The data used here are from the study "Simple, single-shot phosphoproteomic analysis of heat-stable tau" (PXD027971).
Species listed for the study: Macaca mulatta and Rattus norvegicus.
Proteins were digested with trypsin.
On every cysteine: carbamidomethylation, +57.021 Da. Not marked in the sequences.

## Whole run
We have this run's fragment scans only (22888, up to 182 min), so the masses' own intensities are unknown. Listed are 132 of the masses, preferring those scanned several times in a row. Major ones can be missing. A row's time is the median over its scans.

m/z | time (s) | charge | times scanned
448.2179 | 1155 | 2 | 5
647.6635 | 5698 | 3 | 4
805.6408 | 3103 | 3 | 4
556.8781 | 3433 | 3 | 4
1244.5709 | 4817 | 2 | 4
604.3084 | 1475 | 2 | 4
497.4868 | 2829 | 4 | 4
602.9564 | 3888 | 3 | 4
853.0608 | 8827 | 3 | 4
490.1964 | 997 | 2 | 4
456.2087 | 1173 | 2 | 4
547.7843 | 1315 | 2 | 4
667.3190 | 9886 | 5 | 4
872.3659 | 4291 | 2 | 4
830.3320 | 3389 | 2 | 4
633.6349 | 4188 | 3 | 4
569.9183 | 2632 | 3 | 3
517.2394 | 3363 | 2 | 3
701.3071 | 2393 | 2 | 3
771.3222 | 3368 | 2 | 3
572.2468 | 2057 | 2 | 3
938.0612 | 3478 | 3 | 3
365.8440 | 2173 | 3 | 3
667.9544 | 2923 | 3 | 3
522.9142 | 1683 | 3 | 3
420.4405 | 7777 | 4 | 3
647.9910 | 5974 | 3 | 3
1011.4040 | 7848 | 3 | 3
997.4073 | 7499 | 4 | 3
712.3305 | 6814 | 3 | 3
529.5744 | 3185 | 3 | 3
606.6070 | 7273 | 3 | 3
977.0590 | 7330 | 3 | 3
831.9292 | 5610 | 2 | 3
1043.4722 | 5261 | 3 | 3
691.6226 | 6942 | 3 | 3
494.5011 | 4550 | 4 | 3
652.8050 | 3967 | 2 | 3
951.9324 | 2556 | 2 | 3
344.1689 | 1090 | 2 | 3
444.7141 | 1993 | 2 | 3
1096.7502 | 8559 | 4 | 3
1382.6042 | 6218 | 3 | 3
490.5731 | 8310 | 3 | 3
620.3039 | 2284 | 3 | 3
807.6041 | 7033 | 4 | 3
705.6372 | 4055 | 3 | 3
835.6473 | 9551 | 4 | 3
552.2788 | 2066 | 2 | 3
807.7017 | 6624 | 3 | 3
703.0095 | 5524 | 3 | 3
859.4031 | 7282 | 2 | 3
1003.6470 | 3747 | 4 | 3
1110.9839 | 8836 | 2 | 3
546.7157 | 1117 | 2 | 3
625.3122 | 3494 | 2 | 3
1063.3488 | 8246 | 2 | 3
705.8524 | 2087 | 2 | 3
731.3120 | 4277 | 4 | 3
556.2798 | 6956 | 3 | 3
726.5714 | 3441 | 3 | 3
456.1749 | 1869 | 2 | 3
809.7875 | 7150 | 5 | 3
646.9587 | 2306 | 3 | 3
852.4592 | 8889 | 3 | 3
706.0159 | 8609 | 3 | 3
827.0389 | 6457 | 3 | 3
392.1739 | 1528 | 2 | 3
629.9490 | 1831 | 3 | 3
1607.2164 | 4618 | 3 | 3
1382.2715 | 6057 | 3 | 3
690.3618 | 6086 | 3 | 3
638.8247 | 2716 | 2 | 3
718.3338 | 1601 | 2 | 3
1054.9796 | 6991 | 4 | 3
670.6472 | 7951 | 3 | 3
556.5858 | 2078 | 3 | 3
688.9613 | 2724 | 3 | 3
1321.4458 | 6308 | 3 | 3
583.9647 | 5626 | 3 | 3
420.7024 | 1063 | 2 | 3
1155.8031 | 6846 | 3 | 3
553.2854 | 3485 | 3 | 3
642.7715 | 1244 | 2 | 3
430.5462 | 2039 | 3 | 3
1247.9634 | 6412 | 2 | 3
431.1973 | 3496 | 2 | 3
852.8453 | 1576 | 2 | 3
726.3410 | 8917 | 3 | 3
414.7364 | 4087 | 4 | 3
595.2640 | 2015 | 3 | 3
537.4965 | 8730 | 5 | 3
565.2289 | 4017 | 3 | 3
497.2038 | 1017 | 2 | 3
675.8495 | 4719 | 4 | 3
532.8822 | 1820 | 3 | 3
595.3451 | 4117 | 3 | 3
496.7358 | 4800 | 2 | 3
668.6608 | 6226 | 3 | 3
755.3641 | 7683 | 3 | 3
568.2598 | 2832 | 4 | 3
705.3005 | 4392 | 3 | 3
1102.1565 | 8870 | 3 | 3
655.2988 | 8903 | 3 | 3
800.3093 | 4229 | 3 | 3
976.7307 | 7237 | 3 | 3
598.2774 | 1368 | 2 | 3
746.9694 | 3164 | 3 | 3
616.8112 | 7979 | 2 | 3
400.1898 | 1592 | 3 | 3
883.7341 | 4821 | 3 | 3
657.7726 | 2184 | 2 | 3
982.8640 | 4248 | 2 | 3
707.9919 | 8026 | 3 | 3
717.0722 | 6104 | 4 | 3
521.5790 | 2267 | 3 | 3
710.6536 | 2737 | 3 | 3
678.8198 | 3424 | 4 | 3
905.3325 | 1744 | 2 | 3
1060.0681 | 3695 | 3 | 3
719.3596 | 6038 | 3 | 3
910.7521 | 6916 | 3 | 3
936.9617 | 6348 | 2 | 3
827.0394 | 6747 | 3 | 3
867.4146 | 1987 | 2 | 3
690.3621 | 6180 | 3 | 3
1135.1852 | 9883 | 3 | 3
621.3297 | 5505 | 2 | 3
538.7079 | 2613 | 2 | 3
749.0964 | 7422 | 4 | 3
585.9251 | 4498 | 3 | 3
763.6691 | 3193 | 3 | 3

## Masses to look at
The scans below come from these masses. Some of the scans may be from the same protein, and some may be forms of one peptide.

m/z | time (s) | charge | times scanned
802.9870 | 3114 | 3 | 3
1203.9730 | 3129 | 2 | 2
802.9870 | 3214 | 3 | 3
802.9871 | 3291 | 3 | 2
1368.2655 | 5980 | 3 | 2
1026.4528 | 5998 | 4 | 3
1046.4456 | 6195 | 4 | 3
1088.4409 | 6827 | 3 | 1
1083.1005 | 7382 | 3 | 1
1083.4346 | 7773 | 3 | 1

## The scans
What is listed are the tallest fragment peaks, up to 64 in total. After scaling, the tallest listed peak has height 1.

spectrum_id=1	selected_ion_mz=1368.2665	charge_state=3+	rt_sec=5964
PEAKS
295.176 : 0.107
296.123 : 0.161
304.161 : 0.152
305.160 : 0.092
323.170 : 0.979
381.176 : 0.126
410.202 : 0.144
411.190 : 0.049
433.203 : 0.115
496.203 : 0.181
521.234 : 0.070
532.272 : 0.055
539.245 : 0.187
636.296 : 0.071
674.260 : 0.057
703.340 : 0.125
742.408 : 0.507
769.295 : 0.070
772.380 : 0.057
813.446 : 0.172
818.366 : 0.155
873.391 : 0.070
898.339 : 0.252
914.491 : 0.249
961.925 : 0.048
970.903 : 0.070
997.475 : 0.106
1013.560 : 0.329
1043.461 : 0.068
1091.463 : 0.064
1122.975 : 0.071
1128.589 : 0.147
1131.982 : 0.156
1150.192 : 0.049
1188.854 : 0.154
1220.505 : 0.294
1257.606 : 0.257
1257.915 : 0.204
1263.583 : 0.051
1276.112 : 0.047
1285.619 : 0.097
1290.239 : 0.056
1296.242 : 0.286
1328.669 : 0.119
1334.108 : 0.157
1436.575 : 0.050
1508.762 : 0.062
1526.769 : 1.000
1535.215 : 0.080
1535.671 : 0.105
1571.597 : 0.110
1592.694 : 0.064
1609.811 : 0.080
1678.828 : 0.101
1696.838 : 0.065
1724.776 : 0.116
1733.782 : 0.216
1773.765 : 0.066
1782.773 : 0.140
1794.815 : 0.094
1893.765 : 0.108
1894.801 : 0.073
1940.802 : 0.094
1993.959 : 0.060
Ions assigned: 304.161 = y2 +ER; 433.203 = y3 +E; 532.272 = y4 +V; 742.408 = y6 +PL; 813.446 = y7 +A; 914.491 = y8 +T; 1013.560 = y9 +V; 1128.589 = y10 +D; 1328.669 = y12 +AE; 1526.769 = y14 +PT; 1794.815 = y16 +ST(ph); 1993.959 = y18 +AK; 997.475 = y18++; 1334.108 = y25++; 1592.694 = y30++; 1782.773 = y34++; 1296.242 = y37+++ +PPQ; 411.190 = b4; 539.245 = b5 +Q; 636.296 = b6 +P; 1091.463 = b11; 1436.575 = b14 +SEE; 1508.762 = y14-H2O; 1609.811 = y15-H3PO4; 1696.838 = y16-H3PO4; 1733.782 = y34-H3PO4++; 1773.765 = y34-H2O++; 296.123 = b3-H2O; 521.234 = b5-H2O; 323.170 = int. PPQ; 381.176 = int. PPAD; 410.202 = int. SPPQ; 496.203 = int. PPADD
Best hit: ESPPQPPADDGSEEPGSETSDAKST(ph)PTAEDVTAPLVEER (prob. 85%); ESPPQPPADDGSEEPGSETSDAKS(ph)TPTAEDVTAPLVEER (prob. 10%)
Source protein: Microtubule-associated protein tau (Mapt, P19332, Rattus norvegicus)

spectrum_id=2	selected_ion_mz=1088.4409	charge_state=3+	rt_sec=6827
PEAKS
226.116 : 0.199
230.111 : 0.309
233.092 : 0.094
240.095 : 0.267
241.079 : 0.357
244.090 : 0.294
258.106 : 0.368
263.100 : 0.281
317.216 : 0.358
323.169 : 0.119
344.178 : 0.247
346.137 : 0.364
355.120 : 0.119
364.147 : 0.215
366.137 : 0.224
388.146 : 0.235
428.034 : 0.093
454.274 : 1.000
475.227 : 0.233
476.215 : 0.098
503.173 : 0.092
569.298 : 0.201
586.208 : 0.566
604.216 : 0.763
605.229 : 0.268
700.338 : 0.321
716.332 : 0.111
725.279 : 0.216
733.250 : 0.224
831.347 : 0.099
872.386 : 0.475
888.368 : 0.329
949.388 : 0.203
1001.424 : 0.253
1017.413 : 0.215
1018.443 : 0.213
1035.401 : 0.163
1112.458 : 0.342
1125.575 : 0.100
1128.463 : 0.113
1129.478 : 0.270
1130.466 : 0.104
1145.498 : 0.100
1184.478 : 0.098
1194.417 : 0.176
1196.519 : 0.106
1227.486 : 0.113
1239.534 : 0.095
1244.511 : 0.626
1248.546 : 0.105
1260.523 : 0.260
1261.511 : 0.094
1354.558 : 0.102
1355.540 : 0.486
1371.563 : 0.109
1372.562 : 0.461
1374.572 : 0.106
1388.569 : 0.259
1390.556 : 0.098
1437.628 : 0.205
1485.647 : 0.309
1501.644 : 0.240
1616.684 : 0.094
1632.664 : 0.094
Ions assigned: 317.216 = y3 +GLK; 454.274 = y4 +H; 569.298 = y5 +D; 700.338 = y6 +M; 872.386 = y8 +GD; 1001.424 = y9 +E; 1129.478 = y10 +Q; 1244.511 = y11 +D; 1372.562 = y12 +Q; 1485.647 = y13 +L; 1616.684 = y14 +M; 258.106 = b2 +QE; 1112.458 = y10-NH3; 1227.486 = y11-NH3; 1354.558 = y12-H2O; 1355.540 = y12-NH3; 240.095 = b2-H2O; 241.079 = b2-NH3; 388.146 = b3-NH3; 503.173 = b4-NH3; 604.216 = b5-NH3; 1194.417 = b10-NH3; 230.111 = a2; 233.092 = int. TM; 244.090 = int. DQ; 263.100 = int. FD; 346.137 = int. FDT-H2O; 364.147 = int. FDT
Best hit: QEFDTM(ox)EDQAGDYTMLQDQEGDMDHGLK (prob. 90%)
Source protein: Microtubule-associated protein tau (Mapt, P19332, Rattus norvegicus)

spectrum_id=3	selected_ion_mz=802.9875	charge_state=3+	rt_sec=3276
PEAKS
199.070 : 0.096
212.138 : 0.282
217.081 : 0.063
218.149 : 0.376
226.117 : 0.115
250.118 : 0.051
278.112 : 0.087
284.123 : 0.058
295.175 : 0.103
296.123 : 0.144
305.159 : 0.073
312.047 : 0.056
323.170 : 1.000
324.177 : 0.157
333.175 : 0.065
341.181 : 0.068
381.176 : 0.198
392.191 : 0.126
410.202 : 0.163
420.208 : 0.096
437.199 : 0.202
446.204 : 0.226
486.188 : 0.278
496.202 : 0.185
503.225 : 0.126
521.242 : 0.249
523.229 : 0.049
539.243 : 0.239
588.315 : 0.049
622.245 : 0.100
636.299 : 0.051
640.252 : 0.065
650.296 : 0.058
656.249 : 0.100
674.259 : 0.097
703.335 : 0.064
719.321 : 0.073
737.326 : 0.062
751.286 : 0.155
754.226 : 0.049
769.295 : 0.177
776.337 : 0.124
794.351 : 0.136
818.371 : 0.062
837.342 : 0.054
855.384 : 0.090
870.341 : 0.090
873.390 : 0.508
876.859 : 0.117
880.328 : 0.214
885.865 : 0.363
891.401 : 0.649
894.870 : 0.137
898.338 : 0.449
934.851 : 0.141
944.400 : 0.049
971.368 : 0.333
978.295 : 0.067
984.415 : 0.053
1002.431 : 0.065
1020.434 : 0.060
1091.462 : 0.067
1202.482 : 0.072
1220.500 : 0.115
Compared with scan 1, this peptide measures about 1695.84 Da lighter. The peaks in common include scan 1's b5, b6 and b11. Moved by the same mass, divided by the ion's charge: scan 1's y34++ to 934.851 (y18++ here).
Ions assigned: 218.149 = y2 +AK; 333.175 = y3 +D; 420.208 = y4 +S; 650.296 = y6 +ET; 737.326 = y7 +S; 794.351 = y8 +G; 891.401 = y9 +P; 446.204 = y9++; 1020.434 = y10 +E; 934.851 = y18++; 217.081 = b2 +ES; 539.243 = b5 +PPQ; 636.299 = b6 +P; 1091.462 = b11; 719.321 = y7-H2O; 776.337 = y8-H2O; 873.390 = y9-H2O; 437.199 = y9-H2O++; 1002.431 = y10-H2O; 837.342 = y17-H3PO4++; 885.865 = y18-H3PO4++; 199.070 = b2-H2O; 296.123 = b3-H2O; 226.117 = int. PQ; 284.123 = int. PAD; 323.170 = int. PPQ; 381.176 = int. PPAD; 410.202 = int. SPPQ; 496.202 = int. PPADD; 588.315 = int. PPQPPA
Best hit: ESPPQPPADDGS(ph)EEPGSETSDAK (prob. 55%); ESPPQPPADDGSEEPGS(ph)ETSDAK (prob. 40%)
Source protein: Microtubule-associated protein tau (Mapt, P19332, Rattus norvegicus)

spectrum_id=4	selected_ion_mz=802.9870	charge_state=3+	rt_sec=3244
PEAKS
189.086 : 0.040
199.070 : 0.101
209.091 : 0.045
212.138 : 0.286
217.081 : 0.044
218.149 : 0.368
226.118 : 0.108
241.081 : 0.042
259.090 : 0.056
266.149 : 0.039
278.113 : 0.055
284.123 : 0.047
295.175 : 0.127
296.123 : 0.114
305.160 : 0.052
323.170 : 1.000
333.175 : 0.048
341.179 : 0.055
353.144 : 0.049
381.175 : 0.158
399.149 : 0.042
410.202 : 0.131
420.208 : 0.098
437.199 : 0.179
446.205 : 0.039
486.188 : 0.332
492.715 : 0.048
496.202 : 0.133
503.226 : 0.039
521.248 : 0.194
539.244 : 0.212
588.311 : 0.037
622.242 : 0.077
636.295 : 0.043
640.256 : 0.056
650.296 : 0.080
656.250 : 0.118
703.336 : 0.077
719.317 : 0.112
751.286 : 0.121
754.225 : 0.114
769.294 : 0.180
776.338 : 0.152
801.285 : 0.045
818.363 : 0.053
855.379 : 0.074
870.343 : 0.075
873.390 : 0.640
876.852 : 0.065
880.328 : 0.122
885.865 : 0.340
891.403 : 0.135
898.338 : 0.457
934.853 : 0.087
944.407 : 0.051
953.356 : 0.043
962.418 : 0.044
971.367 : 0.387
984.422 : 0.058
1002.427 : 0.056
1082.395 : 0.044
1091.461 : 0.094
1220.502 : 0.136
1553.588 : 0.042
Against scan 1, this peptide measures about 1695.84 Da lighter. Shared peaks include scan 1's b5, b6 and b11. Shifted by that mass, divided by the ion's charge: that scan's y25++ to 486.188 (y9++ here), y34++ to 934.853 (y18++ here).
Ions assigned: 218.149 = y2 +AK; 333.175 = y3 +D; 420.208 = y4 +S; 650.296 = y6 +ET; 971.367 = y9 +PGS(ph); 486.188 = y9++; 934.853 = y18++; 217.081 = b2 +ES; 539.244 = b5 +PPQ; 636.295 = b6 +P; 1091.461 = b11; 719.317 = y7-H3PO4; 776.338 = y8-H3PO4; 873.390 = y9-H3PO4; 953.356 = y9-H2O; 437.199 = y9-H3PO4++; 1002.427 = y10-H3PO4; 1082.395 = y10-H2O; 885.865 = y18-H3PO4++; 199.070 = b2-H2O; 296.123 = b3-H2O; 189.086 = a2; 226.118 = int. PQ; 241.081 = int. EE-H2O; 259.090 = int. EE; 266.149 = int. PPA; 284.123 = int. PAD; 323.170 = int. PPQ; 381.175 = int. PPAD; 399.149 = int. PADD; 410.202 = int. SPPQ; 496.202 = int. PPADD; 588.311 = int. PPQPPA
Best hit: ESPPQPPADDGSEEPGS(ph)ETSDAK (prob. 99%)
Source protein: Microtubule-associated protein tau (Mapt, P19332, Rattus norvegicus)

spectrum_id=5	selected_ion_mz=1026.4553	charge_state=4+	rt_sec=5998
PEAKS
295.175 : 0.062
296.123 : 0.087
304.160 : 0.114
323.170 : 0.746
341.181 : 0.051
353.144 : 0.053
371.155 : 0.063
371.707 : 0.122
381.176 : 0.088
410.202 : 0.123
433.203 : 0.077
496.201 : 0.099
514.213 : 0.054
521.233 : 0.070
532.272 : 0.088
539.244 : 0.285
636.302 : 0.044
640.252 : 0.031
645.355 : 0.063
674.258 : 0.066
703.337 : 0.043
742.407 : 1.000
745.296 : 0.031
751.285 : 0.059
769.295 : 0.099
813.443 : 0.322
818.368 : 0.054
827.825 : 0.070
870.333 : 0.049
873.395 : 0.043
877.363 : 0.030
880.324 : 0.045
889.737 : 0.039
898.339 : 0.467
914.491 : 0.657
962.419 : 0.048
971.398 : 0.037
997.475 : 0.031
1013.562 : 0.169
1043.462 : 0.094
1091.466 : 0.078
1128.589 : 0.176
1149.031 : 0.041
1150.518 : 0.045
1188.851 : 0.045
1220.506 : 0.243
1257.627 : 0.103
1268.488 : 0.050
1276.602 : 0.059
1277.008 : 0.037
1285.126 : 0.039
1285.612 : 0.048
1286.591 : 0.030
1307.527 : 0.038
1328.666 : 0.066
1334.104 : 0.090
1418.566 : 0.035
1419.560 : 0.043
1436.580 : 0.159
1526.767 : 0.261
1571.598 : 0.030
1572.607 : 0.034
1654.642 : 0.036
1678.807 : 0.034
Same neutral mass as scan 1, in a different charge state. The peaks in common include that scan's y7, y8, y9, y10, y12, y14, y18++ and y25++.
Ions assigned: 304.160 = y2 +ER; 433.203 = y3 +E; 532.272 = y4 +V; 645.355 = y5 +L; 742.407 = y6 +P; 371.707 = y6++; 813.443 = y7 +A; 914.491 = y8 +T; 1013.562 = y9 +V; 1128.589 = y10 +D; 1257.627 = y11 +E; 1328.666 = y12 +A; 1526.767 = y14 +PT; 997.475 = y18++; 1149.031 = y21++ +TSD; 1334.104 = y25++; 889.737 = y25+++; 1188.851 = y34+++; 539.244 = b5; 636.302 = b6 +P; 1091.466 = b11; 1307.527 = b13 +SE; 1436.580 = b14 +E; 1285.126 = y25-H3PO4++; 296.123 = b3-H2O; 521.233 = b5-H2O; 1418.566 = b14-H2O; 1419.560 = b14-NH3; 323.170 = int. PPQ; 371.155 = int. EPGS; 381.176 = int. PPAD; 410.202 = int. SPPQ; 496.201 = int. PPADD; 514.213 = int. PTAED
Best hit: ESPPQPPADDGSEEPGSETSDAKST(ph)PTAEDVTAPLVEER (prob. 55%); ESPPQPPADDGSEEPGSETSDAKS(ph)TPTAEDVTAPLVEER (prob. 35%); ESPPQPPADDGSEEPGSETS(ph)DAKSTPTAEDVTAPLVEER (prob. 5%)
Source protein: Microtubule-associated protein tau (Mapt, P19332, Rattus norvegicus)

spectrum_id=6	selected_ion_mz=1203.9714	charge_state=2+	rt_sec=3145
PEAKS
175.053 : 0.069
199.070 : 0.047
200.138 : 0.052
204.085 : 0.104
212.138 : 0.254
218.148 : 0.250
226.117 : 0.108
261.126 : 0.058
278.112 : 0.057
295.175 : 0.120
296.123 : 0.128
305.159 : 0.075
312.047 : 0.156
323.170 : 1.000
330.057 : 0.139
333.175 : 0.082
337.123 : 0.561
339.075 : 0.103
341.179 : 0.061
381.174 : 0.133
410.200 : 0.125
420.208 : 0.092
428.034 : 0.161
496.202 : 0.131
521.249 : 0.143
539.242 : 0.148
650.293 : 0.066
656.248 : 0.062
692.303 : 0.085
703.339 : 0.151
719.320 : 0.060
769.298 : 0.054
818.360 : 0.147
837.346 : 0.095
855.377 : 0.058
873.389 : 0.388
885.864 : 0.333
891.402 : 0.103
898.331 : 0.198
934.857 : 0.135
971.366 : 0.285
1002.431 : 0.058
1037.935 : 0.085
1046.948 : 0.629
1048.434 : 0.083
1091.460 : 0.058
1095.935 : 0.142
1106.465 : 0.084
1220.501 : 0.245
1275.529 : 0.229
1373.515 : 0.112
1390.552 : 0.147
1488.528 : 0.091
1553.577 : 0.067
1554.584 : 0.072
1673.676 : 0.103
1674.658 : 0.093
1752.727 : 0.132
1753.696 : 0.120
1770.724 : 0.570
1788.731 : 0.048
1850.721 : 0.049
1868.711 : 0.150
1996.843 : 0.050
Same neutral mass as scan 4, in a different charge state, but 2 min earlier. Shared peaks include scan 4's b5, b11, y2, y3, y4, y6, y9 and y18++.
Ions assigned: 218.148 = y2 +AK; 333.175 = y3 +D; 420.208 = y4 +S; 521.249 = y5 +T; 650.293 = y6 +E; 971.366 = y9 +PGS(ph); 1373.515 = y13; 1488.528 = y14 +D; 1868.711 = y18; 934.857 = y18++; 1095.935 = y21++ +PPQ; 539.242 = b5; 1091.460 = b11; 200.138 = y2-H2O; 719.320 = y7-H3PO4; 873.389 = y9-H3PO4; 1002.431 = y10-H3PO4; 1275.529 = y13-H3PO4; 1390.552 = y14-H3PO4; 1673.676 = y17-H3PO4; 837.346 = y17-H3PO4++; 1770.724 = y18-H3PO4; 885.864 = y18-H3PO4++; 1046.948 = y21-H3PO4++; 199.070 = b2-H2O; 296.123 = b3-H2O; 1788.731 = b18-H3PO4; 226.117 = int. PQ; 323.170 = int. PPQ; 381.174 = int. PPAD; 410.200 = int. SPPQ; 496.202 = int. PPADD
Best hit: ESPPQPPADDGSEEPGS(ph)ETSDAK (prob. 99%)
Source protein: Microtubule-associated protein tau (Mapt, P19332, Rattus norvegicus)

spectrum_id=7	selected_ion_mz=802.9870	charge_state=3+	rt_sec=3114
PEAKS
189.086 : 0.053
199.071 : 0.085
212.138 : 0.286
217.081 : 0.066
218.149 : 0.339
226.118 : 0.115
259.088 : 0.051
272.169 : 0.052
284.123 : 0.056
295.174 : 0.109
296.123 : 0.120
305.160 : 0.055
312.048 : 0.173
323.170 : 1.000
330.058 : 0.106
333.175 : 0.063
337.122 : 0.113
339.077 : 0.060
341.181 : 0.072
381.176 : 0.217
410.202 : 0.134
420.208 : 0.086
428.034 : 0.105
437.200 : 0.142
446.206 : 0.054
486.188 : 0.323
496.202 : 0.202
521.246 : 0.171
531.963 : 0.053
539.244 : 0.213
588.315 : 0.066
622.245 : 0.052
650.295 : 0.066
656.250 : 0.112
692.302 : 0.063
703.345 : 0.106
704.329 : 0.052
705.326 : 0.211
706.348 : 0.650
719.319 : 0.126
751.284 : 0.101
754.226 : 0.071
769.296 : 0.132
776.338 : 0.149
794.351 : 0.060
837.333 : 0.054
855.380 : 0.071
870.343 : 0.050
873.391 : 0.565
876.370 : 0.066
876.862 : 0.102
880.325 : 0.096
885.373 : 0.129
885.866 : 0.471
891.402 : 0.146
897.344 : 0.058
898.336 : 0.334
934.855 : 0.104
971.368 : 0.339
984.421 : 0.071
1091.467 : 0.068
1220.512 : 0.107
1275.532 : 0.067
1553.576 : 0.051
The same precursor as scan 4, but 2 min earlier. Shared peaks include scan 4's b11, y2, y3, y4, y6, y9, y9++ and y18++.
Ions assigned: 218.149 = y2 +AK; 333.175 = y3 +D; 420.208 = y4 +S; 650.295 = y6 +ET; 971.368 = y9 +PGS(ph); 486.188 = y9++; 934.855 = y18++; 217.081 = b2 +ES; 539.244 = b5 +PPQ; 1091.467 = b11; 719.319 = y7-H3PO4; 776.338 = y8-H3PO4; 873.391 = y9-H3PO4; 437.200 = y9-H3PO4++; 1275.532 = y13-H3PO4; 837.333 = y17-H3PO4++; 885.866 = y18-H3PO4++; 199.071 = b2-H2O; 296.123 = b3-H2O; 189.086 = a2; 284.123 = int. PAD; 323.170 = int. PPQ; 381.176 = int. PPAD; 410.202 = int. SPPQ; 496.202 = int. PPADD; 588.315 = int. PPQPPA
Best hit: ESPPQPPADDGSEEPGS(ph)ETSDAK (prob. 99%)
Source protein: Microtubule-associated protein tau (Mapt, P19332, Rattus norvegicus)

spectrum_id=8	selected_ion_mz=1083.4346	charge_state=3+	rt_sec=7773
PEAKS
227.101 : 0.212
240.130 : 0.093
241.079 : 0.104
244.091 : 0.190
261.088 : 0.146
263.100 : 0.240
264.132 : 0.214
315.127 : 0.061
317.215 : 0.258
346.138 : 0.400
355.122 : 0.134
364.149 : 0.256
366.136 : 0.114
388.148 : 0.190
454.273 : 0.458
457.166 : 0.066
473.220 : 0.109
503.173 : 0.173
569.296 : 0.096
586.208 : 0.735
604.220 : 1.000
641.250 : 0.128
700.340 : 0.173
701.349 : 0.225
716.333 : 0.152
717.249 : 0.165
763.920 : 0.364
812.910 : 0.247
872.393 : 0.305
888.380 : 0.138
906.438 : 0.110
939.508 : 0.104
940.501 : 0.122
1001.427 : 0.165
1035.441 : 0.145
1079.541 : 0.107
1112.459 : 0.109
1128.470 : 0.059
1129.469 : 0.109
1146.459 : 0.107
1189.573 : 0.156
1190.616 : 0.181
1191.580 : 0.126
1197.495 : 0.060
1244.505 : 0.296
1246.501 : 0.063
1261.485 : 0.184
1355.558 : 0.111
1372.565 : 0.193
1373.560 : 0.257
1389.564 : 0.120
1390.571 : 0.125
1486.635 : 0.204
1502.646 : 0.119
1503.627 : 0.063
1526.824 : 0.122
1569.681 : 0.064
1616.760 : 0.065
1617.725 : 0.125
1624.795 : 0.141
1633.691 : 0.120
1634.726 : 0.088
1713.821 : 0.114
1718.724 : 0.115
Relative to scan 2, this peptide measures about 15.02 Da lighter. Shared peaks include scan 2's y3, y4, y5, y6, y8, y9 and y11.
Ions assigned: 317.215 = y3 +GLK; 454.273 = y4 +H; 569.296 = y5 +D; 700.340 = y6 +M; 872.393 = y8 +GD; 1001.427 = y9 +E; 1244.505 = y11 +DQ; 1373.560 = y12 +Q(deam); 1486.635 = y13 +L; 1718.724 = y15 +TM; 1112.459 = y10-NH3; 241.079 = b2-NH3; 388.148 = b3-NH3; 503.173 = b4-NH3; 604.220 = b5-NH3; 244.091 = int. AGD; 315.127 = int. DQA; 346.138 = int. FDT-H2O; 364.149 = int. FDT
Best hit: QEFDTMEDQAGDYTMLQ(deam)DQEGDMDHGLK (prob. 80%)
Source protein: Microtubule-associated protein tau (Mapt, P19332, Rattus norvegicus), if the peptide is right

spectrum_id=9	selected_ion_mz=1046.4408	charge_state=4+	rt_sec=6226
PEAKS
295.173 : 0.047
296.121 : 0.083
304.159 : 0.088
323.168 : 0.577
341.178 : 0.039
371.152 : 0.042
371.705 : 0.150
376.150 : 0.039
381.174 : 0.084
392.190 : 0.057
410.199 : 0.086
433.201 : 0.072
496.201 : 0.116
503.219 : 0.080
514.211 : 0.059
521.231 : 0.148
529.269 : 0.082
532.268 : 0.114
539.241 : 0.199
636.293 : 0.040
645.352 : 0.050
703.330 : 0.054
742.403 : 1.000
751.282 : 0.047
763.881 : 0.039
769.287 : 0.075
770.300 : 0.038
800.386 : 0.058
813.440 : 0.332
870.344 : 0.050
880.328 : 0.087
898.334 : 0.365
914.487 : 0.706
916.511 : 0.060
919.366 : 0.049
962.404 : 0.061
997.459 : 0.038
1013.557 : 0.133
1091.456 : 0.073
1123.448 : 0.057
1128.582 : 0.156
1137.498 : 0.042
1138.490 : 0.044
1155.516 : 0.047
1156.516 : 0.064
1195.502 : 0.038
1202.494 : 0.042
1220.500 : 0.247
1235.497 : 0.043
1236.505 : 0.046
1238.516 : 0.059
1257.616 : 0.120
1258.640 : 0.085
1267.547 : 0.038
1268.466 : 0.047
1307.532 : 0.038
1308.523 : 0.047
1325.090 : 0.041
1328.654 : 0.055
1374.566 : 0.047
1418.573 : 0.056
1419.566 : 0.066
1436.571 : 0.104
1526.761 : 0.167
Ions assigned: 304.159 = y2 +ER; 433.201 = y3 +E; 532.268 = y4 +V; 645.352 = y5 +L; 742.403 = y6 +P; 371.705 = y6++; 813.440 = y7 +A; 914.487 = y8 +T; 1013.557 = y9 +V; 1128.582 = y10 +D; 1257.616 = y11 +E; 1328.654 = y12 +A; 1526.761 = y14 +PT; 763.881 = y14++; 1138.490 = y20++; 539.241 = b5; 636.293 = b6 +P; 1091.456 = b11; 1307.532 = b13 +SE; 1436.571 = b14 +E; 1325.090 = y25-H3PO4++; 296.121 = b3-H2O; 521.231 = b5-H2O; 323.168 = int. PPQ; 371.152 = int. EPGS; 381.174 = int. PPAD; 410.199 = int. SPPQ; 496.201 = int. PPADD; 514.211 = int. PTAED
Best hit: ESPPQPPADDGSEEPGSETS(ph)DAKST(ph)PTAEDVTAPLVEER (prob. 25%); ESPPQPPADDGSEEPGSETSDAKS(ph)T(ph)PTAEDVTAPLVEER (prob. 15%); ESPPQPPADDGSEEPGSETS(ph)DAKS(ph)TPTAEDVTAPLVEER (prob. 15%); ESPPQPPADDGSEEPGS(ph)ETSDAKST(ph)PTAEDVTAPLVEER (prob. 15%)
Source protein: Microtubule-associated protein tau (Mapt, P19332, Rattus norvegicus), if the peptide is right

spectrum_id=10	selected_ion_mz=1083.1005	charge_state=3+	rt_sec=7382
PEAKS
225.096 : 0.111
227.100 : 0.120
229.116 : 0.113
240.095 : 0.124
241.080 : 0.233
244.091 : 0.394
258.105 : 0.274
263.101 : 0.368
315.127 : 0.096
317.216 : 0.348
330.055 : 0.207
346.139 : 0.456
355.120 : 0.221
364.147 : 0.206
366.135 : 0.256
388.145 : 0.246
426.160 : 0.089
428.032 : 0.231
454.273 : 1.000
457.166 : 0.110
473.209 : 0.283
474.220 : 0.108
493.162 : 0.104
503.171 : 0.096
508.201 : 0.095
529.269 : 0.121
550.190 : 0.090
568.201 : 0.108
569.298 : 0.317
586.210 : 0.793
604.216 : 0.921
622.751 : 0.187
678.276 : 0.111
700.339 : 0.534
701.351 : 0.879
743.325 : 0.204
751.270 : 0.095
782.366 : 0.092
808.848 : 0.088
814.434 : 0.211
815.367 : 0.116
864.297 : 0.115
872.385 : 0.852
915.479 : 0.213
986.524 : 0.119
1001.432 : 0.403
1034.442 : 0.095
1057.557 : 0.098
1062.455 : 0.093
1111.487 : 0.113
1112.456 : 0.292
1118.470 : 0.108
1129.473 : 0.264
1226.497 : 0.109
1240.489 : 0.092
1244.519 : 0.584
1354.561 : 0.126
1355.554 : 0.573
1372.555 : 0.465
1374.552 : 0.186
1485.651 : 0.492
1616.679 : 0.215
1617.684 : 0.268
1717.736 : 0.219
Relative to scan 2, this peptide measures about 16.02 Da lighter. The peaks in common include that scan's y6, y8, y9, y10, y11, y12, y13 and y14.
Ions assigned: 317.216 = y3 +GLK; 454.273 = y4 +H; 569.298 = y5 +D; 700.339 = y6 +M; 815.367 = y7 +D; 872.385 = y8 +G; 1001.432 = y9 +E; 1129.473 = y10 +Q; 1244.519 = y11 +D; 622.751 = y11++; 1372.555 = y12 +Q; 1485.651 = y13 +L; 743.325 = y13++; 1616.679 = y14 +M; 808.848 = y14++; 1717.736 = y15 +T; 1062.455 = y19++; 258.105 = b2 +QE; 1111.487 = y10-H2O; 1112.456 = y10-NH3; 1226.497 = y11-H2O; 1354.561 = y12-H2O; 1355.554 = y12-NH3; 678.276 = y12-NH3++; 240.095 = b2-H2O; 241.080 = b2-NH3; 388.145 = b3-NH3; 503.171 = b4-NH3; 604.216 = b5-NH3; 864.297 = b7-NH3; 244.091 = int. DQ; 263.101 = int. FD; 315.127 = int. DQA; 346.139 = int. FDT-H2O; 364.147 = int. FDT; 1617.684 = y14 iso1
Best hit: QEFDTMEDQAGDYTMLQDQEGDMDHGLK (prob. 90%)
Source protein: Microtubule-associated protein tau (Mapt, P19332, Rattus norvegicus)

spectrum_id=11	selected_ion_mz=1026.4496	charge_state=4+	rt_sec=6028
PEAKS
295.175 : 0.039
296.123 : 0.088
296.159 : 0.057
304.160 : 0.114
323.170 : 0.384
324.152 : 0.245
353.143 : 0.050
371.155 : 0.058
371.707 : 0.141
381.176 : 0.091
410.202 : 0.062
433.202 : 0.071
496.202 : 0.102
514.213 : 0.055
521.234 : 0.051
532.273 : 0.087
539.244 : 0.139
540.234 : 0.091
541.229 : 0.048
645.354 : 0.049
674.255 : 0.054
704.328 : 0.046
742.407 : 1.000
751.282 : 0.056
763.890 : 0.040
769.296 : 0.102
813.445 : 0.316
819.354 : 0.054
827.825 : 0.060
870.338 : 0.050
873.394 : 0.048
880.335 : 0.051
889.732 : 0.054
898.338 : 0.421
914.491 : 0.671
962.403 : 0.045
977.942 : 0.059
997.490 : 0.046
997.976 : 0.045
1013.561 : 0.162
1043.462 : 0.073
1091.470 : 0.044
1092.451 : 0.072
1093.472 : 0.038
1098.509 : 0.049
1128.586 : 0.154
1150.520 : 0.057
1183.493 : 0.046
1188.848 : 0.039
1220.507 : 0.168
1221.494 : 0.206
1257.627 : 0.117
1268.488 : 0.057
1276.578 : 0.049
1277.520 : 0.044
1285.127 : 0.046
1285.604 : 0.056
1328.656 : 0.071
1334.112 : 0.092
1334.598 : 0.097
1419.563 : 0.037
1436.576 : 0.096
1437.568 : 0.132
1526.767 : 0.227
Ions assigned: 304.160 = y2 +ER; 433.202 = y3 +E; 532.273 = y4 +V; 645.354 = y5 +L; 742.407 = y6 +P; 371.707 = y6++; 813.445 = y7 +A; 914.491 = y8 +T; 1013.561 = y9 +V; 1128.586 = y10 +D; 1257.627 = y11 +E; 1328.656 = y12 +A; 1526.767 = y14 +PT; 763.890 = y14++; 1098.509 = y20++; 1334.112 = y25++; 889.732 = y25+++; 1188.848 = y34+++; 539.244 = b5; 1091.470 = b11; 1436.576 = b14 +SEE; 1276.578 = y24-H2O++; 1285.127 = y25-H3PO4++; 296.123 = b3-H2O; 521.234 = b5-H2O; 1419.563 = b14-NH3; 323.170 = int. PPQ; 371.155 = int. EPGS; 381.176 = int. PPAD; 410.202 = int. SPPQ; 496.202 = int. PPADD; 514.213 = int. PTAED; 1437.568 = b14 iso1
Best hit: ESPPQPPADDGSEEPGSETSDAKST(ph)PTAEDVTAPLVEER (prob. 40%); ESPPQPPADDGSEEPGSETSDAKS(ph)TPTAEDVTAPLVEER (prob. 25%); ESPPQPPADDGSEEPGSETS(ph)DAKSTPTAEDVTAPLVEER (prob. 15%)
Source protein: Microtubule-associated protein tau (Mapt, P19332, Rattus norvegicus)

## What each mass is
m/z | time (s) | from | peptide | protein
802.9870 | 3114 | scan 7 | ESPPQPPADDGSEEPGS(ph)ETSDAK | Mapt
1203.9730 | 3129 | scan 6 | ESPPQPPADDGSEEPGS(ph)ETSDAK | Mapt
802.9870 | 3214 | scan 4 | ESPPQPPADDGSEEPGS(ph)ETSDAK | Mapt
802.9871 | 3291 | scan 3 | ESPPQPPADDGS(ph)EEPGSETSDAK (site uncertain) | Mapt
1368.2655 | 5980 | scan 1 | ESPPQPPADDGSEEPGSETSDAKST(ph)PTAEDVTAPLVEER (site uncertain) | Mapt
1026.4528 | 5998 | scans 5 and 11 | ESPPQPPADDGSEEPGSETSDAKST(ph)PTAEDVTAPLVEER (site uncertain) | Mapt
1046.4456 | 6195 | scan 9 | ESPPQPPADDGSEEPGSETS(ph)DAKST(ph)PTAEDVTAPLVEER (only a guess) | Mapt, if the peptide is right
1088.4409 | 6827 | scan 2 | QEFDTM(ox)EDQAGDYTMLQDQEGDMDHGLK | Mapt
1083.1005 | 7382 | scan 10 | QEFDTMEDQAGDYTMLQDQEGDMDHGLK | Mapt
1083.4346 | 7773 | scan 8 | QEFDTMEDQAGDYTMLQ(deam)DQEGDMDHGLK (uncertain) | Mapt, if the peptide is right

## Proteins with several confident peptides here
- Scans 1, 2, 3, 4, 5, 6, 7, 10 and 11: 3 peptides of Microtubule-associated protein tau (Mapt, P19332, Rattus norvegicus). These scans cover residues 6-72 of its 752 residues. Scans 8 and 9 may belong here too.